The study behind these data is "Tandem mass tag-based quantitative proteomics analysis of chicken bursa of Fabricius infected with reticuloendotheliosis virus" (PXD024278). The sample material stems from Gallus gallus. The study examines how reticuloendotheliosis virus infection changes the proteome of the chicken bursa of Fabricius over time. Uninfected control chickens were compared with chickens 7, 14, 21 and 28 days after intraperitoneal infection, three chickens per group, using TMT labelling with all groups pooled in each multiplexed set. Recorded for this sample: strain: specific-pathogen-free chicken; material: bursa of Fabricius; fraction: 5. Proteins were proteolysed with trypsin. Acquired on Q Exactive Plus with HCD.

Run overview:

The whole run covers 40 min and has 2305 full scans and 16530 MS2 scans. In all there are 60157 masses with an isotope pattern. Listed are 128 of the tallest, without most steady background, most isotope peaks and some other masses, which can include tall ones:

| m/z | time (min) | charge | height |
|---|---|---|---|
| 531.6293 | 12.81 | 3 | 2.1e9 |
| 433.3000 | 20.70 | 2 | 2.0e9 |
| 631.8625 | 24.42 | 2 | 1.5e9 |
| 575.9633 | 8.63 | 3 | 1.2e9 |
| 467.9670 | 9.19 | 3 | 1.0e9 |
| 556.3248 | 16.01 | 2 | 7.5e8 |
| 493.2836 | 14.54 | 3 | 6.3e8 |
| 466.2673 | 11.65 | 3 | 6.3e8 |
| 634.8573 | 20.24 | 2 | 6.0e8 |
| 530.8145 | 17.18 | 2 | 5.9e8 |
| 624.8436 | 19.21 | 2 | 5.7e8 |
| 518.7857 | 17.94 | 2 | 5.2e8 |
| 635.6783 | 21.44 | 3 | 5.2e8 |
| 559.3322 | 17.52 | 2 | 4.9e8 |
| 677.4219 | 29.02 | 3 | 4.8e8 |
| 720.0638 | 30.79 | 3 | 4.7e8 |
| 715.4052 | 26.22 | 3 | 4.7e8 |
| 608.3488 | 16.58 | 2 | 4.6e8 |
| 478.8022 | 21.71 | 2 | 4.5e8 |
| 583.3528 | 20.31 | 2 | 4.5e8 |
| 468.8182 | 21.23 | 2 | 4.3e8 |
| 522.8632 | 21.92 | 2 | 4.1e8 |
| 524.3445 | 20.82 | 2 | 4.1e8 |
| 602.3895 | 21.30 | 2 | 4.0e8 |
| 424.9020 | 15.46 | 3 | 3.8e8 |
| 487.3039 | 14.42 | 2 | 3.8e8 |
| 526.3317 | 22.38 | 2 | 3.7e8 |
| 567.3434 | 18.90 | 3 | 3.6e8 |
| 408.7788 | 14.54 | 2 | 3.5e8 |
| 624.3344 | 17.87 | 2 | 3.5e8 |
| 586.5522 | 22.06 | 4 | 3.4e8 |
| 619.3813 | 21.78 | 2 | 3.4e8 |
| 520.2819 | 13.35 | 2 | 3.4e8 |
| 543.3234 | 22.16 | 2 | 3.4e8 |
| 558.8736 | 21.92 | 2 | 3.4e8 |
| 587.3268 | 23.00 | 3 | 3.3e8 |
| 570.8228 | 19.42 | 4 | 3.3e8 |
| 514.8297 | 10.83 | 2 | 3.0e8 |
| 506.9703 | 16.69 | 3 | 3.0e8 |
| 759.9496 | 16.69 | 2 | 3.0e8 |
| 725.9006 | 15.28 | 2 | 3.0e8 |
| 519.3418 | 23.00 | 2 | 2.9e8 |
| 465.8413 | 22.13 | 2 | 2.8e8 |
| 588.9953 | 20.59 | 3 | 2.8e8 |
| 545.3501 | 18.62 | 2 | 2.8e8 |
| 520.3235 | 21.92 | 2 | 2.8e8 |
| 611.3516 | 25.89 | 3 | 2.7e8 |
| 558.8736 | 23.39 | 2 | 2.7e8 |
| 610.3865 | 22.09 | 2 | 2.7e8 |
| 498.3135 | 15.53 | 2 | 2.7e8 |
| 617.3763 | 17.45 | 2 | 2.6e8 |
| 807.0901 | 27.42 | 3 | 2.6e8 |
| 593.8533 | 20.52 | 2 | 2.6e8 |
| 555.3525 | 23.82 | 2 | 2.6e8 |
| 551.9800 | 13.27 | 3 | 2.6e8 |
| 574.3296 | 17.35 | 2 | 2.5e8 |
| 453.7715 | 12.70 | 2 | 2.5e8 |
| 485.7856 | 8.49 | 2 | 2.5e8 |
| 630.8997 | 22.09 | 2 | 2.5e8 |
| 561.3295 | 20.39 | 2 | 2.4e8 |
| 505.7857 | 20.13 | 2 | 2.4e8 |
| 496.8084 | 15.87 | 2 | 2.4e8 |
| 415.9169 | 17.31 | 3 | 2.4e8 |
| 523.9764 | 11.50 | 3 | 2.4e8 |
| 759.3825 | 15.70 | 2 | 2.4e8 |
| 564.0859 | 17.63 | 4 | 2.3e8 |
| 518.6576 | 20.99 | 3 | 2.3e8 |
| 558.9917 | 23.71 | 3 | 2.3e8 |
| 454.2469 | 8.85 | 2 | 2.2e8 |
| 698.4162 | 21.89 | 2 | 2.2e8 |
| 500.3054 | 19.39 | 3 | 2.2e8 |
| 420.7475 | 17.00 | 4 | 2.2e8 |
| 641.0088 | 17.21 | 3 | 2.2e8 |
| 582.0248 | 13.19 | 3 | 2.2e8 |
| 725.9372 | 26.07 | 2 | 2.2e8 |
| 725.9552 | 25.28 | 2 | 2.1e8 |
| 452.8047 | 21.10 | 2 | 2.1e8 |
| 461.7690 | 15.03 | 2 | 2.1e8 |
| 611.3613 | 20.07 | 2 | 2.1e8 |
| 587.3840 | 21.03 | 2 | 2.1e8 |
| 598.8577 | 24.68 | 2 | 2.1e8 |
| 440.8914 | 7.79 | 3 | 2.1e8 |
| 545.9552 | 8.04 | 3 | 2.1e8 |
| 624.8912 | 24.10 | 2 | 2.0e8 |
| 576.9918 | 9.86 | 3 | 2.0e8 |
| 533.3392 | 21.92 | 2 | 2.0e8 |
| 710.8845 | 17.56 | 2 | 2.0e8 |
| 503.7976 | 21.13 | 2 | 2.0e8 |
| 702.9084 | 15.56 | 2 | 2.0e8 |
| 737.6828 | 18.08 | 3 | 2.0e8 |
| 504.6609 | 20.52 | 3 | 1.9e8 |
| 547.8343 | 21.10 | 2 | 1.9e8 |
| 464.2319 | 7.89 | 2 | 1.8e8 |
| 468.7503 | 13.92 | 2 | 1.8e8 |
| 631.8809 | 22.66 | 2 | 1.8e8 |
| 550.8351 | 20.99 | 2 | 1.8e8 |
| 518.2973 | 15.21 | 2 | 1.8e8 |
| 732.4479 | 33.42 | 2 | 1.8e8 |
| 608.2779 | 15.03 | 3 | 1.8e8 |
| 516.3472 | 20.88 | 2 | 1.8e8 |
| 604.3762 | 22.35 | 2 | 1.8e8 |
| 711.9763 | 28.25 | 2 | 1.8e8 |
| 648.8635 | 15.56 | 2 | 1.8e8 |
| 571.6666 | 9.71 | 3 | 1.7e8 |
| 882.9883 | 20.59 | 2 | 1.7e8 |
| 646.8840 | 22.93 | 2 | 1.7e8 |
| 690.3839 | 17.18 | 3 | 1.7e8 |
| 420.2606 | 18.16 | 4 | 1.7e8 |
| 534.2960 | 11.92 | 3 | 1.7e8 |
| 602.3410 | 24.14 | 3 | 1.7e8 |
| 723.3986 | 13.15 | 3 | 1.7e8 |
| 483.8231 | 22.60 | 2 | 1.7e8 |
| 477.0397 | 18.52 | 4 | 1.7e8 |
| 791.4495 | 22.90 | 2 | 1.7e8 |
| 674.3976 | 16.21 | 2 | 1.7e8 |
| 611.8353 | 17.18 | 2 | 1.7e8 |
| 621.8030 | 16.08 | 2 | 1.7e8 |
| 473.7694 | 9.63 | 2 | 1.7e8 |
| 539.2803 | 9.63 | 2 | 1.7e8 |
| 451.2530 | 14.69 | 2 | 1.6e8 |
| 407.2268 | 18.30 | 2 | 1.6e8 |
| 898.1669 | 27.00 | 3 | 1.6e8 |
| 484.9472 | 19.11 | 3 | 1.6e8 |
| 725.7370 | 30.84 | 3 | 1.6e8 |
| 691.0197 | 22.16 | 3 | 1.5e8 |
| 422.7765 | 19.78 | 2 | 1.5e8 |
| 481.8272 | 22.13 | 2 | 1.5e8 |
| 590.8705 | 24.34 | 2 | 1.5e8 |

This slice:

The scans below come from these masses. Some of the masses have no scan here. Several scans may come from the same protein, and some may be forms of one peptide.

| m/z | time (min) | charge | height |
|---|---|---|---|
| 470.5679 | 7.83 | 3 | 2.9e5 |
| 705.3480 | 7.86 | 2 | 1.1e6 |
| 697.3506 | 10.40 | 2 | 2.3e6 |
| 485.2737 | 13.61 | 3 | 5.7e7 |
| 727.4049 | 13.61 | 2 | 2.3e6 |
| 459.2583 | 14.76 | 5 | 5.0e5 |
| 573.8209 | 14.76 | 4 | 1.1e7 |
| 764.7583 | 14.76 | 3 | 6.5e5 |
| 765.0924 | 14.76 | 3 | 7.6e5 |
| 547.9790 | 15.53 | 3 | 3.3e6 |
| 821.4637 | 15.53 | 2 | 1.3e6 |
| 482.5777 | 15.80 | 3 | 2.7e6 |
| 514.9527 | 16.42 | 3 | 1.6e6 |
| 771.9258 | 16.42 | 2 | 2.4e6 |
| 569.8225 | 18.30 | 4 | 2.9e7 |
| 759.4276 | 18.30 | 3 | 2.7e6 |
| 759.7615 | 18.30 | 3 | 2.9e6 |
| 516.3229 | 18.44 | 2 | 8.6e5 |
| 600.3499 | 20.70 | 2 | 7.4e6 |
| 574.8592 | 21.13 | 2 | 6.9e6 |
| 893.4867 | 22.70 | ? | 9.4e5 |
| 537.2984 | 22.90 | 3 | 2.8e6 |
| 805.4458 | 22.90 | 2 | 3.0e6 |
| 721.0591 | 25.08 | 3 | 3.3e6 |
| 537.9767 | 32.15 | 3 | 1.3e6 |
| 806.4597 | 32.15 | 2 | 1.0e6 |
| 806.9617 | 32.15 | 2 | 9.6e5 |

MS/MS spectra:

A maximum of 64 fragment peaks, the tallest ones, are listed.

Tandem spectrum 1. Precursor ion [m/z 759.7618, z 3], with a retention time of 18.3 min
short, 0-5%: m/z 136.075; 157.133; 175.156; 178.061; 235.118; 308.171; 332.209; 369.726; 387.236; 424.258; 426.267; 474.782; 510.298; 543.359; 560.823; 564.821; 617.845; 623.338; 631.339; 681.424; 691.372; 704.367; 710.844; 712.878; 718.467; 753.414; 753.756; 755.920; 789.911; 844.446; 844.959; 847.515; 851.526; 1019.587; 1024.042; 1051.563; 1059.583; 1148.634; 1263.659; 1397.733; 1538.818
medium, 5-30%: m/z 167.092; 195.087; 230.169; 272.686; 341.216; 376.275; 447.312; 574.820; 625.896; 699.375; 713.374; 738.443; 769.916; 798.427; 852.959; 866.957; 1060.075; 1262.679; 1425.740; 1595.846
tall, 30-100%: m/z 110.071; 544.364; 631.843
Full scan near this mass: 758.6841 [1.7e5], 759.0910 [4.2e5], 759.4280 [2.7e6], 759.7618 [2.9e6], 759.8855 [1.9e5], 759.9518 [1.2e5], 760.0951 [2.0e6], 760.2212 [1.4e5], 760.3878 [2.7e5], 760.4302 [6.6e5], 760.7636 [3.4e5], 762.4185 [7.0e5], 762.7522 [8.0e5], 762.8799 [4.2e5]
Labelled peaks:
* 376.275 = y1 +K[+229.1629]
* 447.312 = y2 +A
* 544.364 = y3 +P
* 272.686 = y3++
* 681.424 = y4 +H
* 341.216 = y4++
* 738.443 = y5 +G
* 369.726 = y5++
* 851.526 = y6 +L
* 426.267 = y6++
* 564.821 = y8++ +NY
* 718.467 = b2 +[+229.1629]-MK[+229.1629]
* 847.515 = b3 +E
* 424.258 = b3++
* 474.782 = b4++ +T
* 1019.587 = b5 +A
* 510.298 = b5++
* 1148.634 = b6 +E
* 574.820 = b6++
* 1262.679 = b7 +N
* 631.843 = b7++
* 1425.740 = b8 +Y
* 713.374 = b8++
* 1538.818 = b9 +L
* 769.916 = b9++
* 1595.846 = b10 +G
* 798.427 = b10++
* 866.957 = b11++ +H
* 704.367 = b8-H2O++
* 789.911 = b10-NH3++
* 753.756 = prec-NH3+++
* 167.092 = GH-CO internal
* 195.087 = GH internal
* 235.118 = HP internal
* 308.171 = LGH internal
* 110.071 = imm H
* 136.075 = imm Y
* 230.169 = tag ion
Possible sequences:
  [+229.1629]-MK[+229.1629]ETAENYLGHPAK[+229.1629] with an M+1 precursor 99%

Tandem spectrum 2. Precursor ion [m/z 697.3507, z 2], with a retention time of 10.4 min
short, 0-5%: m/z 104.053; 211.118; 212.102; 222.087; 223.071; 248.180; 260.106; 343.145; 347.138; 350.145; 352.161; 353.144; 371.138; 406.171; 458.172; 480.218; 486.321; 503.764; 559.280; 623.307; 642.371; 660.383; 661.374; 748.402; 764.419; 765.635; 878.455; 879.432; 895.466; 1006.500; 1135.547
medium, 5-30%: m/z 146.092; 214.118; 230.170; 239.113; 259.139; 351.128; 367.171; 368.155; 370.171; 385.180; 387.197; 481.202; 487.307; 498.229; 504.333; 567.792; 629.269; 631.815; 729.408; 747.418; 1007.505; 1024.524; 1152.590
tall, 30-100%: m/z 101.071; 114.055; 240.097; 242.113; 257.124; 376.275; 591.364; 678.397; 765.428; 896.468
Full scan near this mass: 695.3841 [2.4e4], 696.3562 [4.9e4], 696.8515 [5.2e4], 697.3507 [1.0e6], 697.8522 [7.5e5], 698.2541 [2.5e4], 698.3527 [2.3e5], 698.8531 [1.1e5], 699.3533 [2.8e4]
Labelled peaks:
* 376.275 = y1 +K[+229.1629]
* 504.333 = y2 +Q
* 591.364 = y3 +S
* 678.397 = y4 +S
* 765.428 = y5 +S
* 896.468 = y6 +M
* 1024.524 = y7 +Q
* 1152.590 = y8 +Q
* 114.055 = b1 +[+42.0106]-A
* 242.113 = b2 +Q
* 370.171 = b3 +Q
* 498.229 = b4 +Q
* 629.269 = b5 +M
* 486.321 = y2-H2O
* 487.307 = y2-NH3
* 660.383 = y4-H2O
* 661.374 = y4-NH3
* 747.418 = y5-H2O
* 748.402 = y5-NH3
* 878.455 = y6-H2O
* 1007.505 = y7-NH3
* 503.764 = y7-H2O++
* 567.792 = y8-H2O++
* 631.815 = y9-H2O++
* 352.161 = b3-H2O
* 353.144 = b3-NH3
* 480.218 = b4-H2O
* 481.202 = b4-NH3
* 214.118 = a2
* 257.124 = QQ internal
* 260.106 = QM internal
* 347.138 = QMS internal
* 385.180 = QQQ internal
* 101.071 = imm Q
* 104.053 = imm M
* 230.170 = tag ion
Possible sequences:
  [+42.0106]-AQQQMSSSQK[+229.1629] 99%

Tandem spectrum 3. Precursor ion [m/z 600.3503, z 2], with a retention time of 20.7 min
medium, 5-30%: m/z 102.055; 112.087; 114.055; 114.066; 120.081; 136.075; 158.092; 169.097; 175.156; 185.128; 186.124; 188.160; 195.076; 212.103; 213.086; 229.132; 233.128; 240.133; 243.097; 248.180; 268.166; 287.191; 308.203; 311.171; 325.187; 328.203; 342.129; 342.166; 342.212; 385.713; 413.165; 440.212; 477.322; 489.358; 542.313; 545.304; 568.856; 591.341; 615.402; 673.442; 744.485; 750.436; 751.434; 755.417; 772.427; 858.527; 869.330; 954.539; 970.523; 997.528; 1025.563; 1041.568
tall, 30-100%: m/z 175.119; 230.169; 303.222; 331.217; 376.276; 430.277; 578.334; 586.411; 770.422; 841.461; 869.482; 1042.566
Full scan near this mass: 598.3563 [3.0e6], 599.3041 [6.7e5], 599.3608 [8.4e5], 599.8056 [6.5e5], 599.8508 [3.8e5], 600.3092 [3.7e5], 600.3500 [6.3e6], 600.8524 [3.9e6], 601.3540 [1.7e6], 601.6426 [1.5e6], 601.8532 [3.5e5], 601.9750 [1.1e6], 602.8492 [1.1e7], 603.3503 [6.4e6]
Labelled peaks:
* 175.119 = y1 +R
* 430.277 = y4 +ALA
* 545.304 = y5 +D
* 772.427 = y7 +NL
* 869.482 = y8 +P
* 331.217 = b1 +[+229.1629]-T
* 542.313 = b3 +PN
* 770.422 = b5 +LD
* 841.461 = b6 +A
* 954.539 = b7 +L
* 158.092 = y1-NH3
* 229.132 = y2-NH3
* 342.212 = y3-NH3
* 303.222 = a1
* 591.341 = prec-H2O++
* 185.128 = AL internal
* 212.103 = PN internal
* 325.187 = PNL internal
* 440.212 = PNLD internal
* 112.087 = imm R-NH3
* 230.169 = tag ion
Possible sequences:
  [+229.1629]-TPNLDALAR 99%

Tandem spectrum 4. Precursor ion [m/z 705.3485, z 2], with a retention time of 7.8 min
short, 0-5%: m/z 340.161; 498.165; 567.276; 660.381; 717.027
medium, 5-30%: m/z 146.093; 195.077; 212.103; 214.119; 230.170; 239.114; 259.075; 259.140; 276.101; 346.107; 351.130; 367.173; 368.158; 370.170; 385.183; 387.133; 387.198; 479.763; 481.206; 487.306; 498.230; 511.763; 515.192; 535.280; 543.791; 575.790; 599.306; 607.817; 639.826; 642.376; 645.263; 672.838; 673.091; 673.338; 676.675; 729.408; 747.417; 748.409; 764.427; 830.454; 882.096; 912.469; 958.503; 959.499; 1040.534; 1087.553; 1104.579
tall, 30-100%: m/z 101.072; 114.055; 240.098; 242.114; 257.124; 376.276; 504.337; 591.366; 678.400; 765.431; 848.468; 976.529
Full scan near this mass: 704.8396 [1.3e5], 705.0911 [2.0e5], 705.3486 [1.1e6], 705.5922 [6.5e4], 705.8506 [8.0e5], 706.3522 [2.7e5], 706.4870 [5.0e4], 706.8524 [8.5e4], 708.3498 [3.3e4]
Against scan 2, this peptide measures about 16.00 Da heavier. Shared peaks include that scan's b2, b3, b4, y1, y2, y3, y4 and y5. Moved by the same mass: scan 2's b5 to 645.263, y6 to 912.469, y7 to 1040.534.
Labelled peaks:
* 376.276 = y1 +K[+229.1629]
* 504.337 = y2 +Q
* 591.366 = y3 +S
* 678.400 = y4 +S
* 765.431 = y5 +S
* 912.469 = y6 +M[+15.9949]
* 1040.534 = y7 +Q
* 114.055 = b1 +[+42.0106]-A
* 242.114 = b2 +Q
* 370.170 = b3 +Q
* 498.230 = b4 +Q
* 645.263 = b5 +M[+15.9949]
* 487.306 = y2-NH3
* 660.381 = y4-H2O
* 747.417 = y5-H2O
* 748.409 = y5-NH3
* 848.468 = y6-CH4SO
* 976.529 = y7-CH4SO
* 511.763 = y7-H2O++
* 1104.579 = y8-CH4SO
* 575.790 = y8-H2O++
* 639.826 = y9-H2O++
* 481.206 = b4-NH3
* 214.119 = a2
* 257.124 = QQ internal
* 276.101 = QM[+15.9949] internal
* 385.183 = QQQ internal
* 101.072 = imm Q
* 230.170 = tag ion
Possible sequences:
  [+42.0106]-AQQQM[+15.9949]SSSQK[+229.1629] 99%

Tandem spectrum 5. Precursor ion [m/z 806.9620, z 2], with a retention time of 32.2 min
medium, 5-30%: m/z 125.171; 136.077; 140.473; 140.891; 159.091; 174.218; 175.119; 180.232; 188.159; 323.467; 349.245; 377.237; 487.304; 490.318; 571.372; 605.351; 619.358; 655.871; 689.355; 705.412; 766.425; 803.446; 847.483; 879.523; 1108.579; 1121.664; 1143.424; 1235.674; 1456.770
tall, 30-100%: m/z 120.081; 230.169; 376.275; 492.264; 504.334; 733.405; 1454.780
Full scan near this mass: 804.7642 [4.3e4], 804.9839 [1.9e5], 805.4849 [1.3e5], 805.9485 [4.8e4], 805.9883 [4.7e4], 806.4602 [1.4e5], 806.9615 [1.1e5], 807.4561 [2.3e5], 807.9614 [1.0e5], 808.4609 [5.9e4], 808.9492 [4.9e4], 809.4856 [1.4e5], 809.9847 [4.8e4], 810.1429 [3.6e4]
Labelled peaks:
* 376.275 = y1 +K[+229.1629]
* 504.334 = y2 +Q
* 619.358 = y3 +D
* 766.425 = y4 +F
* 879.523 = y5 +L
* 1235.674 = y8 +DLQ
* 377.237 = b1 +[+229.1629]-F
* 492.264 = b2 +D
* 605.351 = b3 +L
* 733.405 = b4 +Q
* 1108.579 = b7 +LFD
* 487.304 = y2-NH3
* 349.245 = a1
* 705.412 = a4
* 120.081 = imm F
* 230.169 = tag ion
Possible sequences:
  [+229.1629]-FDLQLFDQK[+229.1629] with an M+1 precursor 99%

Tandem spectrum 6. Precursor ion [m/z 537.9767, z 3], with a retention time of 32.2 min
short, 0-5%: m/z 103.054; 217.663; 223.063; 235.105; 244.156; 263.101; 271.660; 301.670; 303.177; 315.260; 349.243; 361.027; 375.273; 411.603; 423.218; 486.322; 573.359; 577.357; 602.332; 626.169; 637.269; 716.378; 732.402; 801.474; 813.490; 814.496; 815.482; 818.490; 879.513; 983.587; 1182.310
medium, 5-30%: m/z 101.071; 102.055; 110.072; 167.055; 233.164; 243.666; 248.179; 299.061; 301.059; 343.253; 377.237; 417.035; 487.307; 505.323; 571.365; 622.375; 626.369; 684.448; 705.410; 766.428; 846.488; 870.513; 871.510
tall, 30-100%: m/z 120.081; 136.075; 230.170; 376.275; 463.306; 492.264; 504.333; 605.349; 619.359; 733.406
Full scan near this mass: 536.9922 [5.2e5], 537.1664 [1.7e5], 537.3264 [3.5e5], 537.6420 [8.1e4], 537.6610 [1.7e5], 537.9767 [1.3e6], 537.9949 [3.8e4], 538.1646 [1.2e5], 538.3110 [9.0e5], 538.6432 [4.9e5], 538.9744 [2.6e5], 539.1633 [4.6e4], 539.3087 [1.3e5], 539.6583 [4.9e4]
Labelled peaks:
* 376.275 = y1 +K[+229.1629]
* 504.333 = y2 +Q
* 619.359 = y3 +D
* 766.428 = y4 +F
* 879.513 = y5 +L
* 377.237 = b1 +[+229.1629]-F
* 492.264 = b2 +D
* 605.349 = b3 +L
* 733.406 = b4 +Q
* 846.488 = b5 +L
* 486.322 = y2-H2O
* 487.307 = y2-NH3
* 244.156 = y2-NH3++
* 602.332 = y3-NH3
* 301.670 = y3-NH3++
* 716.378 = b4-NH3
* 349.243 = a1
* 577.357 = a3
* 705.410 = a4
* 818.490 = a5
* 235.105 = FD-CO internal
* 263.101 = FD internal
* 101.071 = imm Q
* 120.081 = imm F
* 230.170 = tag ion
Possible sequences:
  [+229.1629]-FDLQLFDQK[+229.1629] 99%
Probable co-eluting peptide: [+229.1629]-LLDIEGLYSK[+229.1629]/3 at m/z 536.99, with y2 463.306, b3 571.365, y3 626.369, b4 684.448, b5 813.490, b6 870.513

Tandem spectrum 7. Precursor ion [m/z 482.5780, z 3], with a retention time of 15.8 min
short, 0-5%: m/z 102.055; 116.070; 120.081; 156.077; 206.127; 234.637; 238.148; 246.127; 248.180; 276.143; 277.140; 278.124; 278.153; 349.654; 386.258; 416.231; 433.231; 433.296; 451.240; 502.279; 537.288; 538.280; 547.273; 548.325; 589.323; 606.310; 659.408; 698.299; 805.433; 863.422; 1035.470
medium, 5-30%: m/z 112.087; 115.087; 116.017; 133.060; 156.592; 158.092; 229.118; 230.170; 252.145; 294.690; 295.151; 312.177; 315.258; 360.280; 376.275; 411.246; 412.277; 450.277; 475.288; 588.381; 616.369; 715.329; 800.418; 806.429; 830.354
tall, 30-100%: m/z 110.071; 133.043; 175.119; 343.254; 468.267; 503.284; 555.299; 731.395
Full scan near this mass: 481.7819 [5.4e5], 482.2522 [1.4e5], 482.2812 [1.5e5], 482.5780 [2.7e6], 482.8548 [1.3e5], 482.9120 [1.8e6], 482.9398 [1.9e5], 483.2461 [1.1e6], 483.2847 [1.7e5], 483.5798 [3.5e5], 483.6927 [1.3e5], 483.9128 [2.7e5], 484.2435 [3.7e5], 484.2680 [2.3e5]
Labelled peaks:
* 175.119 = y1 +R
* 312.177 = y2 +H
* 156.592 = y2++
* 411.246 = y3 +V
* 206.127 = y3++
* 468.267 = y4 +G
* 234.637 = y4++
* 555.299 = y5 +S
* 278.153 = y5++
* 715.329 = y6 +C[+57.0215]
* 830.354 = y7 +D
* 343.254 = b1 +[+229.1629]-L
* 503.284 = b2 +C[+57.0215]
* 616.369 = b3 +I
* 731.395 = b4 +D
* 1035.470 = b7 +C[+57.0215]SG
* 158.092 = y1-NH3
* 295.151 = y2-NH3
* 451.240 = y4-NH3
* 537.288 = y5-H2O
* 698.299 = y6-NH3
* 349.654 = y6-NH3++
* 315.258 = a1
* 475.288 = a2
* 229.118 = ID internal
* 110.071 = imm H
* 112.087 = imm R-NH3
* 133.043 = imm C(cam)
* 230.170 = tag ion
Possible sequences:
  [+229.1629]-LC[+57.0215]IDC[+57.0215]SGVHR 99%

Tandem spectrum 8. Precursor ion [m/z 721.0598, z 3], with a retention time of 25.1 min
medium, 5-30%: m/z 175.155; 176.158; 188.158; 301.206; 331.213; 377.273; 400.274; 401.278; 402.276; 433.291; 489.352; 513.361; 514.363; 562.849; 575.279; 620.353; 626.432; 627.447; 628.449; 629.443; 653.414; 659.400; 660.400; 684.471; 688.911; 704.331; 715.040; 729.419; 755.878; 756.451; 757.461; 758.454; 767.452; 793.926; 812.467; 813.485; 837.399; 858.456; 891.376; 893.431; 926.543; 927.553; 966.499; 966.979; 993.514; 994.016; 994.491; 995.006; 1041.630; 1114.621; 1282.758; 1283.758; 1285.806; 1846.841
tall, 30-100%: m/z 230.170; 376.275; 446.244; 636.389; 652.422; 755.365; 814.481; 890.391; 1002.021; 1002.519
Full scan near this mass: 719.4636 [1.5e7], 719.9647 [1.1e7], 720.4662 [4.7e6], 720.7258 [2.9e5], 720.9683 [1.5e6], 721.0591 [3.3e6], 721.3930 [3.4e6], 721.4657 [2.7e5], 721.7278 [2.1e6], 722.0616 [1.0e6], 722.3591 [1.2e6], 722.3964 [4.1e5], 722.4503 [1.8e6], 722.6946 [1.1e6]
Labelled peaks:
* 376.275 = y1 +K[+229.1629]
* 489.352 = y2 +L
* 652.422 = y3 +Y
* 767.452 = y4 +D
* 562.849 = y5++ +K[+229.1629]
* 636.389 = y6++ +F
* 729.419 = y8++ +AD
* 858.456 = y10++ +EE
* 331.213 = b1 +[+229.1629]-T
* 446.244 = b2 +D
* 575.279 = b3 +E
* 704.331 = b4 +E
* 890.391 = b6 +AD
* 755.365 = b9++ +FK[+229.1629]D
* 620.353 = DFK[+229.1629] internal
* 230.170 = tag ion
Possible sequences:
  [+229.1629]-TDEEADFK[+229.1629]DYLK[+229.1629] 99%

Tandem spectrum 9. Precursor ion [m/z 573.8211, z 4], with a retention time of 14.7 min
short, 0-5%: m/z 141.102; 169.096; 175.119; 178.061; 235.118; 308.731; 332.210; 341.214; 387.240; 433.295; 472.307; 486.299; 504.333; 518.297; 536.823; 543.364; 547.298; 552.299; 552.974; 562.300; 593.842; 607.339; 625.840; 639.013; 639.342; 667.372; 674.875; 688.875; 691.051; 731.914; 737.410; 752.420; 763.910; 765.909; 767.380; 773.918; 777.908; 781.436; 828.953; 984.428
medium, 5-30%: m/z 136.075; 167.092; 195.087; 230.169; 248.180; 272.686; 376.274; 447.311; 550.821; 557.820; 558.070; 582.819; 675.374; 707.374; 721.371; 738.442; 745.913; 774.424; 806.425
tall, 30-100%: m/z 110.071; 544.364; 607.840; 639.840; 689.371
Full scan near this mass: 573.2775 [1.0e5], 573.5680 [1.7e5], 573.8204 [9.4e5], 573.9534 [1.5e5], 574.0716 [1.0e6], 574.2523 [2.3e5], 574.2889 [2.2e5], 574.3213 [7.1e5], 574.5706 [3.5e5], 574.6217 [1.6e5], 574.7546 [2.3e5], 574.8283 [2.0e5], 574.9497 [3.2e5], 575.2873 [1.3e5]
Labelled peaks:
* 376.274 = y1 +K[+229.1629]
* 447.311 = y2 +A
* 544.364 = y3 +P
* 272.686 = y3++
* 341.214 = y4++ +H
* 738.442 = y5 +G
* 518.297 = b5++
* 582.819 = b6++ +E
* 639.840 = b7++ +N
* 721.371 = b8++ +Y
* 777.908 = b9++ +L
* 806.425 = b10++ +G
* 557.820 = prec-CH4SO++++
* 141.102 = PA-CO internal
* 167.092 = GH-CO internal
* 169.096 = PA internal
* 195.087 = GH internal
* 235.118 = HP internal
* 110.071 = imm H
* 136.075 = imm Y
* 230.169 = tag ion
* 558.070 = prec-CH4SO++++ M+1
Possible sequences:
  [+229.1629]-M[+15.9949]K[+229.1629]ETAENYLGHPAK[+229.1629] 99%

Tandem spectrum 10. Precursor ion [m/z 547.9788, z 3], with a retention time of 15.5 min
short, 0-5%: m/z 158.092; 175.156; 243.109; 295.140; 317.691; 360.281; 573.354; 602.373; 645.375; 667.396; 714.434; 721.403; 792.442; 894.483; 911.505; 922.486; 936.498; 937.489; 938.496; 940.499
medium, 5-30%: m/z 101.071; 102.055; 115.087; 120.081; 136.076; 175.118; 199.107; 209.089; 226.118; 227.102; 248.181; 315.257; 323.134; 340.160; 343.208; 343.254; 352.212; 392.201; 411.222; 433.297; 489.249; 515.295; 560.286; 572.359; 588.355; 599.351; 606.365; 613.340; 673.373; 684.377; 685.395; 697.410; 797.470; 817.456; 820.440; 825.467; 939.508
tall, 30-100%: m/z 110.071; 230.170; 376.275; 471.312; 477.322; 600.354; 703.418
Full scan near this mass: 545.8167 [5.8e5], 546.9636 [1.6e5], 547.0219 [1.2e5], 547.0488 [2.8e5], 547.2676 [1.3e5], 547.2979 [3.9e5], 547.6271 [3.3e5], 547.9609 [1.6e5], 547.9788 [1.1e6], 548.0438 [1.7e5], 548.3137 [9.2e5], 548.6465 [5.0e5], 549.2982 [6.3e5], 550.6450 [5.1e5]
Labelled peaks:
* 376.275 = y1 +K[+229.1629]
* 477.322 = y2 +T
* 606.365 = y3 +E
* 703.418 = y4 +P
* 352.212 = y4++
* 817.456 = y5 +N
* 343.254 = b1 +[+229.1629]-L
* 471.312 = b2 +Q
* 600.354 = b3 +E
* 697.410 = b4 +P
* 825.467 = b5 +Q
* 939.508 = b6 +N
* 588.355 = y3-H2O
* 343.208 = y4-H2O++
* 922.486 = b6-NH3
* 315.257 = a1
* 572.359 = a3
* 797.470 = a5
* 199.107 = EP-CO internal
* 226.118 = PQ internal
* 227.102 = EP internal
* 243.109 = QN internal
* 340.160 = PQN internal
* 101.071 = imm Q
* 102.055 = imm E
* 230.170 = tag ion
Possible sequences:
  [+229.1629]-LQEPQNPETK[+229.1629] 99%

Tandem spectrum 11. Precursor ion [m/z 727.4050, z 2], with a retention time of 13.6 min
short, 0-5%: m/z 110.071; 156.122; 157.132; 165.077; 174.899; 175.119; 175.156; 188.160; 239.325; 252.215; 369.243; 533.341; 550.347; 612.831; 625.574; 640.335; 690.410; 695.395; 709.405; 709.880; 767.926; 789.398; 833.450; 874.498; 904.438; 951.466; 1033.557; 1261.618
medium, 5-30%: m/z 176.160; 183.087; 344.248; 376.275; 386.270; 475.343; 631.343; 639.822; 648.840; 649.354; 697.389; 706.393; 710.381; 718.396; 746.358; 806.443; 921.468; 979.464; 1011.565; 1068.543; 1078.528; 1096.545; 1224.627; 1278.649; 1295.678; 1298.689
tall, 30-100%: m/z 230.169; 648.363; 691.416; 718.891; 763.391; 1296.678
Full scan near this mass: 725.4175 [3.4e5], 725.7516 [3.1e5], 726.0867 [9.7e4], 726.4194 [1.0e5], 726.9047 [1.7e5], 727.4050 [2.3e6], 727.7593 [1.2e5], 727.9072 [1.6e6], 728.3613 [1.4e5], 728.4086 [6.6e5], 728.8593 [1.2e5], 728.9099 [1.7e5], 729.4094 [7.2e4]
Labelled peaks:
* 376.275 = y1 +K[+229.1629]
* 475.343 = y2 +V
* 691.416 = y4 +SE
* 806.443 = y5 +D
* 921.468 = y6 +D
* 1068.543 = y7 +F
* 386.270 = b1 +[+229.1629]-R
* 533.341 = b2 +F
* 648.363 = b3 +D
* 763.391 = b4 +D
* 979.464 = b6 +SE
* 1078.528 = b7 +V
* 904.438 = y6-NH3
* 631.343 = b3-NH3
* 746.358 = b4-NH3
* 951.466 = a6
* 718.396 = prec-H2O++
* 718.891 = prec-NH3++
* 230.169 = tag ion
Possible sequences:
  [+229.1629]-RFDDSEVK[+229.1629] 99%

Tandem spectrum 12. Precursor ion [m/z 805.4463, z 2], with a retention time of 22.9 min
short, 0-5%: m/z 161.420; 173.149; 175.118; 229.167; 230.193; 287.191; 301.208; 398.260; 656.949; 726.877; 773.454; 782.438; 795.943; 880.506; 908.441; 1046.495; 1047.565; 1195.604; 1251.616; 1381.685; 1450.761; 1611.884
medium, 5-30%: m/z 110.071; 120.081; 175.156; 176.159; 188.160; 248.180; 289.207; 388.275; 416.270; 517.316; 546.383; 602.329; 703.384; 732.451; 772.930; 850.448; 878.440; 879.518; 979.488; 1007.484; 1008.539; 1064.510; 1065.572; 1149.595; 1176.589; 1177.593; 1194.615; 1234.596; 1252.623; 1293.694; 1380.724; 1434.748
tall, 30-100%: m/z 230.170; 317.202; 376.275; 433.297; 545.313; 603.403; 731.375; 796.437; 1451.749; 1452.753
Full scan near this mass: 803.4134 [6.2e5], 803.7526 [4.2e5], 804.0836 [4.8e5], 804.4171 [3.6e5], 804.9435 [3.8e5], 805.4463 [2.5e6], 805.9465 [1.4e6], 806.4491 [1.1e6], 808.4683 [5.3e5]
Labelled peaks:
* 376.275 = y1 +K[+229.1629]
* 433.297 = y2 +G
* 546.383 = y3 +I
* 603.403 = y4 +G
* 732.451 = y5 +E
* 879.518 = y6 +F
* 1008.539 = y7 +E
* 1065.572 = y8 +G
* 1194.615 = y9 +E
* 1293.694 = y10 +V
* 317.202 = b1 +[+229.1629]-S
* 416.270 = b2 +V
* 545.313 = b3 +E
* 602.329 = b4 +G
* 731.375 = b5 +E
* 878.440 = b6 +F
* 1007.484 = b7 +E
* 1064.510 = b8 +G
* 1177.593 = b9 +I
* 1234.596 = b10 +G
* 1047.565 = y8-H2O
* 1176.589 = y9-H2O
* 398.260 = b2-H2O
* 1046.495 = b8-H2O
* 289.207 = a1
* 388.275 = a2
* 517.316 = a3
* 703.384 = a5
* 850.448 = a6
* 979.488 = a7
* 1149.595 = a9
* 796.437 = prec-H2O++
* 120.081 = imm F
* 230.170 = tag ion
Possible sequences:
  [+229.1629]-SVEGEFEGIGK[+229.1629] 99%

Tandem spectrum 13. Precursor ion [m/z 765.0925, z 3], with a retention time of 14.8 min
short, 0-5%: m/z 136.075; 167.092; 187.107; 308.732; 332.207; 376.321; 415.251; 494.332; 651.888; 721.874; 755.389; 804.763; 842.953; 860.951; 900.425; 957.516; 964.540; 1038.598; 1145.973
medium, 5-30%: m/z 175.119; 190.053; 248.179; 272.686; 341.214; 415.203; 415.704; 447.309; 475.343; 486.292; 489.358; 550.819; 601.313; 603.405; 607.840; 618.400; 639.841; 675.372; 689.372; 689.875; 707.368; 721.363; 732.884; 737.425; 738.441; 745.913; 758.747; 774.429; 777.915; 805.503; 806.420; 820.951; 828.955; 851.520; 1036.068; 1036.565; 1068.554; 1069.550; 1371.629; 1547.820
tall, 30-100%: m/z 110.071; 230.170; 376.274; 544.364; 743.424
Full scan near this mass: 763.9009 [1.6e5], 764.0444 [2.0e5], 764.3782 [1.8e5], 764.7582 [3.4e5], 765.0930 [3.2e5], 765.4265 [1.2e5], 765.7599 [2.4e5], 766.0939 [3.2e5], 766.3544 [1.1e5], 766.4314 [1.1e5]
Labelled peaks:
* 376.274 = y1 +K[+229.1629]
* 447.309 = y2 +A
* 544.364 = y3 +P
* 272.686 = y3++
* 341.214 = y4++ +H
* 738.441 = y5 +G
* 851.520 = y6 +L
* 964.540 = b4
* 639.841 = b7++ +AEN
* 721.363 = b8++ +Y
* 777.915 = b9++ +L
* 806.420 = b10++ +G
* 743.424 = prec-CH4SO+++
* 758.747 = prec-H2O+++
* 110.071 = imm H
* 136.075 = imm Y
* 230.170 = tag ion
Possible sequences:
  [+229.1629]-M[+15.9949]K[+229.1629]ETAENYLGHPAK[+229.1629] with an M+1 precursor 99%

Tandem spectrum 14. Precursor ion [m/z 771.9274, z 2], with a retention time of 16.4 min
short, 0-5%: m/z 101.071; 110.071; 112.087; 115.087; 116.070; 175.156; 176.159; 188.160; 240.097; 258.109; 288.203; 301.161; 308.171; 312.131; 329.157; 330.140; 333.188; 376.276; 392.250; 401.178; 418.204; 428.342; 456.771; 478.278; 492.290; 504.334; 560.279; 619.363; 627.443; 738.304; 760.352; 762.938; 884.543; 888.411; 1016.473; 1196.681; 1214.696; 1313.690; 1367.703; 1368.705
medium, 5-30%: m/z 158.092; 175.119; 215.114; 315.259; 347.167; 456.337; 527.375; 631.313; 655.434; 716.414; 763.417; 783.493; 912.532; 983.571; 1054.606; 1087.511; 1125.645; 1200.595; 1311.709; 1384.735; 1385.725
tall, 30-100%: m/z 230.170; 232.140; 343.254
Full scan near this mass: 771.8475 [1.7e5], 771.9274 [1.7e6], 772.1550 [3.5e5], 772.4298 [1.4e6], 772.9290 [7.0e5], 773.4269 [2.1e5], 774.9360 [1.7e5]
Labelled peaks:
* 175.119 = y1 +R
* 232.140 = y2 +G
* 347.167 = y3 +N[+0.9840]
* 418.204 = y4 +A
* 560.279 = y6 +AA
* 631.313 = y7 +A
* 760.352 = y8 +E
* 888.411 = y9 +Q
* 1016.473 = y10 +Q
* 1087.511 = y11 +A
* 1200.595 = y12 +I
* 343.254 = b1 +[+229.1629]-L
* 456.337 = b2 +I
* 527.375 = b3 +A
* 655.434 = b4 +Q
* 783.493 = b5 +Q
* 912.532 = b6 +E
* 983.571 = b7 +A
* 1054.606 = b8 +A
* 1125.645 = b9 +A
* 1196.681 = b10 +A
* 1311.709 = b11 +N[+0.9840]
* 158.092 = y1-NH3
* 215.114 = y2-NH3
* 329.157 = y3-H2O
* 330.140 = y3-NH3
* 401.178 = y4-NH3
* 315.259 = a1
* 428.342 = a2
* 884.543 = a6
* 763.417 = prec-NH3++
* 240.097 = QE-H2O internal
* 258.109 = QE internal
* 101.071 = imm Q
* 112.087 = imm R-NH3
* 230.170 = tag ion
Possible sequences:
  [+229.1629]-LIAQQEAAAAN[+0.9840]GR 99%

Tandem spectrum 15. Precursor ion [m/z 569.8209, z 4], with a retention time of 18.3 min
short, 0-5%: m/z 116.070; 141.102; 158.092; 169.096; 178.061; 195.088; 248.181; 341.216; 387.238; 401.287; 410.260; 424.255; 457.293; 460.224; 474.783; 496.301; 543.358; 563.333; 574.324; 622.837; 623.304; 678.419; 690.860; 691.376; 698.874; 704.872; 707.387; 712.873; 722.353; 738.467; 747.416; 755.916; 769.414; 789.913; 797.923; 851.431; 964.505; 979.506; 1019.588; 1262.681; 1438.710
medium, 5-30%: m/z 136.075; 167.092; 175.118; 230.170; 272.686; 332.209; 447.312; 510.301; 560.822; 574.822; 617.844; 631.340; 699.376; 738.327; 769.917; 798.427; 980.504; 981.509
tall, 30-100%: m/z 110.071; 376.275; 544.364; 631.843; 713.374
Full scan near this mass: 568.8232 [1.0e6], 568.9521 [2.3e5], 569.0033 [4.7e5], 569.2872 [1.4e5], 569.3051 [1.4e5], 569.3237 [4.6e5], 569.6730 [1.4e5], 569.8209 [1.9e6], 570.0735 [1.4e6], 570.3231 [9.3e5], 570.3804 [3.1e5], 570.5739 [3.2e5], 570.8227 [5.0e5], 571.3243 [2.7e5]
Relative to scan 9, the neutral mass is about 16.00 Da lighter. Recurring here: scan 9's y1, y2, y3, y3++ and y4++. Moved by the same mass, divided by the ion's charge: scan 9's b5++ to 510.301, b6++ to 574.822, b7++ to 631.843, b8++ to 713.374, b9++ to 769.917.
Labelled peaks:
* 376.275 = y1 +K[+229.1629]
* 447.312 = y2 +A
* 544.364 = y3 +P
* 272.686 = y3++
* 341.216 = y4++ +H
* 424.255 = b3++ +[+229.1629]-MK[+229.1629]E
* 474.783 = b4++ +T
* 1019.588 = b5 +A
* 510.301 = b5++
* 574.822 = b6++ +E
* 1262.681 = b7 +N
* 631.843 = b7++
* 713.374 = b8++ +Y
* 769.917 = b9++ +L
* 798.427 = b10++ +G
* 622.837 = b7-H2O++
* 789.913 = b10-NH3++
* 141.102 = PA-CO internal
* 167.092 = GH-CO internal
* 169.096 = PA internal
* 195.088 = GH internal
* 110.071 = imm H
* 136.075 = imm Y
* 230.170 = tag ion
Possible sequences:
  [+229.1629]-MK[+229.1629]ETAENYLGHPAK[+229.1629] 99%

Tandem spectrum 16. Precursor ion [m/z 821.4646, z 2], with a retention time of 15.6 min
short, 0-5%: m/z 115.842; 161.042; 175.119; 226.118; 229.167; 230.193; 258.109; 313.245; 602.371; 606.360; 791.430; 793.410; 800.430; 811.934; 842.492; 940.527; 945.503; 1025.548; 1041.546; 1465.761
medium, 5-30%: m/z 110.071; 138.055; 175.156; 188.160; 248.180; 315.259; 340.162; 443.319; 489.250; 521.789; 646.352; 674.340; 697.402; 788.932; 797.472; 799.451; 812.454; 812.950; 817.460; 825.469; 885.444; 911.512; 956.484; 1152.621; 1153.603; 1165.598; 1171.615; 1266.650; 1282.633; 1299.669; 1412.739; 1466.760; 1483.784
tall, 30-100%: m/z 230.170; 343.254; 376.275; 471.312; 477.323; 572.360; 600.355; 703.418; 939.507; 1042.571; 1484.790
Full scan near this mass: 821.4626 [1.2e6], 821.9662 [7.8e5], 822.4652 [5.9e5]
Same neutral mass as scan 10, at another charge and at about the same time. The peaks in common include that scan's b4, b5, b6, y1, y2, y3, y4 and y5.
Labelled peaks:
* 376.275 = y1 +K[+229.1629]
* 477.323 = y2 +T
* 606.360 = y3 +E
* 703.418 = y4 +P
* 817.460 = y5 +N
* 1042.571 = y7 +PQ
* 521.789 = y7++
* 1171.615 = y8 +E
* 1299.669 = y9 +Q
* 343.254 = b1 +[+229.1629]-L
* 471.312 = b2 +Q
* 600.355 = b3 +E
* 697.402 = b4 +P
* 825.469 = b5 +Q
* 939.507 = b6 +N
* 1165.598 = b8 +PE
* 1266.650 = b9 +T
* 799.451 = y5-H2O
* 800.430 = y5-NH3
* 1025.548 = y7-NH3
* 1153.603 = y8-H2O
* 315.259 = a1
* 443.319 = a2
* 572.360 = a3
* 797.472 = a5
* 911.512 = a6
* 812.454 = prec-H2O++
* 812.950 = prec-NH3++
* 226.118 = PQ internal
* 258.109 = QE internal
* 340.162 = PQN internal
* 230.170 = tag ion
Possible sequences:
  [+229.1629]-LQEPQNPETK[+229.1629] 99%

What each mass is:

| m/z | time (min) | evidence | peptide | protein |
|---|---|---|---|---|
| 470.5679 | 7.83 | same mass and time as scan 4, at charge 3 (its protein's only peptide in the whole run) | [+42.0106]-AQQQM[+15.9949]SSSQK[+229.1629] | E2 ubiquitin-conjugating enzyme (Q5ZHR6) (rests on one peptide) |
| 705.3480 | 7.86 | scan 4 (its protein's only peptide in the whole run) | [+42.0106]-AQQQM[+15.9949]SSSQK[+229.1629] | E2 ubiquitin-conjugating enzyme (Q5ZHR6) (rests on one peptide) |
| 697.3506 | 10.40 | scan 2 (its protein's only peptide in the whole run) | [+42.0106]-AQQQMSSSQK[+229.1629] | E2 ubiquitin-conjugating enzyme (Q5ZHR6) (rests on one peptide) |
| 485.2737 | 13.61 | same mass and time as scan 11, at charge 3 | [+229.1629]-RFDDSEVK[+229.1629] | HSPA9 |
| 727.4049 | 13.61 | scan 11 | [+229.1629]-RFDDSEVK[+229.1629] | HSPA9 |
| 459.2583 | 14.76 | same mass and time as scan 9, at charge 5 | [+229.1629]-M[+15.9949]K[+229.1629]ETAENYLGHPAK[+229.1629] | HSPA9 |
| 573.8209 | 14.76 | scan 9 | [+229.1629]-M[+15.9949]K[+229.1629]ETAENYLGHPAK[+229.1629] | HSPA9 |
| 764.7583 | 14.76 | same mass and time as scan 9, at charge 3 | [+229.1629]-M[+15.9949]K[+229.1629]ETAENYLGHPAK[+229.1629] | HSPA9 |
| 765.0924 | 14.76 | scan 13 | [+229.1629]-M[+15.9949]K[+229.1629]ETAENYLGHPAK[+229.1629] with an M+1 precursor | HSPA9 |
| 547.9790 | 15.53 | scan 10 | [+229.1629]-LQEPQNPETK[+229.1629] | SPOUT1 |
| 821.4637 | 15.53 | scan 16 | [+229.1629]-LQEPQNPETK[+229.1629] | SPOUT1 |
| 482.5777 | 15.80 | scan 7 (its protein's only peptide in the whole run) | [+229.1629]-LC[+57.0215]IDC[+57.0215]SGVHR | ARFGAP2 (rests on one peptide) |
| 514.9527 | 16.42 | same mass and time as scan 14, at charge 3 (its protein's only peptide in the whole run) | [+229.1629]-LIAQQEAAAAN[+0.9840]GR | NDC1 (rests on one peptide) |
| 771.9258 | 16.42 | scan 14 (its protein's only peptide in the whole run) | [+229.1629]-LIAQQEAAAAN[+0.9840]GR | NDC1 (rests on one peptide) |
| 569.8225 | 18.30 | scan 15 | [+229.1629]-MK[+229.1629]ETAENYLGHPAK[+229.1629] | HSPA9 |
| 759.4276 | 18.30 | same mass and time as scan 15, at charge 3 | [+229.1629]-MK[+229.1629]ETAENYLGHPAK[+229.1629] | HSPA9 |
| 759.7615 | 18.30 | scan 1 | [+229.1629]-MK[+229.1629]ETAENYLGHPAK[+229.1629] with an M+1 precursor | HSPA9 |
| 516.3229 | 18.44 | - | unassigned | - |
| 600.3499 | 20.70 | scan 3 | [+229.1629]-TPNLDALAR | SGSH |
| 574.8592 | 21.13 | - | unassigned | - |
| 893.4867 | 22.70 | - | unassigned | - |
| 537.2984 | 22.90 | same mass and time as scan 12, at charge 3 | [+229.1629]-SVEGEFEGIGK[+229.1629] | SPOUT1 |
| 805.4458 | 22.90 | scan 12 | [+229.1629]-SVEGEFEGIGK[+229.1629] | SPOUT1 |
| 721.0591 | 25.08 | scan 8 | [+229.1629]-TDEEADFK[+229.1629]DYLK[+229.1629] | ITSN2 |
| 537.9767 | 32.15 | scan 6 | [+229.1629]-FDLQLFDQK[+229.1629] | ITSN2 |
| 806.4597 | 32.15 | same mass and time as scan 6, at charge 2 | [+229.1629]-FDLQLFDQK[+229.1629] | ITSN2 |
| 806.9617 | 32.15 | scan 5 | [+229.1629]-FDLQLFDQK[+229.1629] with an M+1 precursor | ITSN2 |

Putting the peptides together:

- Scans 1, 9, 11, 13 and 15: 2 peptides of Stress-70 protein, mitochondrial (HSPA9, Q5ZM98). These scans cover residues 129-136 and 176-189 of its 675 residues.
- Scans 5, 6 and 8: 2 peptides of Intersectin 2 (ITSN2, A0A8V0XZ61). These scans cover residues 1367-1378 and 1733-1741 of its 1744 residues.
- Scans 10, 12 and 16: 2 peptides of 28S rRNA (uridine-N(3))-methyltransferase (SPOUT1, A0A1L1RXE7). These scans cover residues 216-226 and 323-332 of its 470 residues.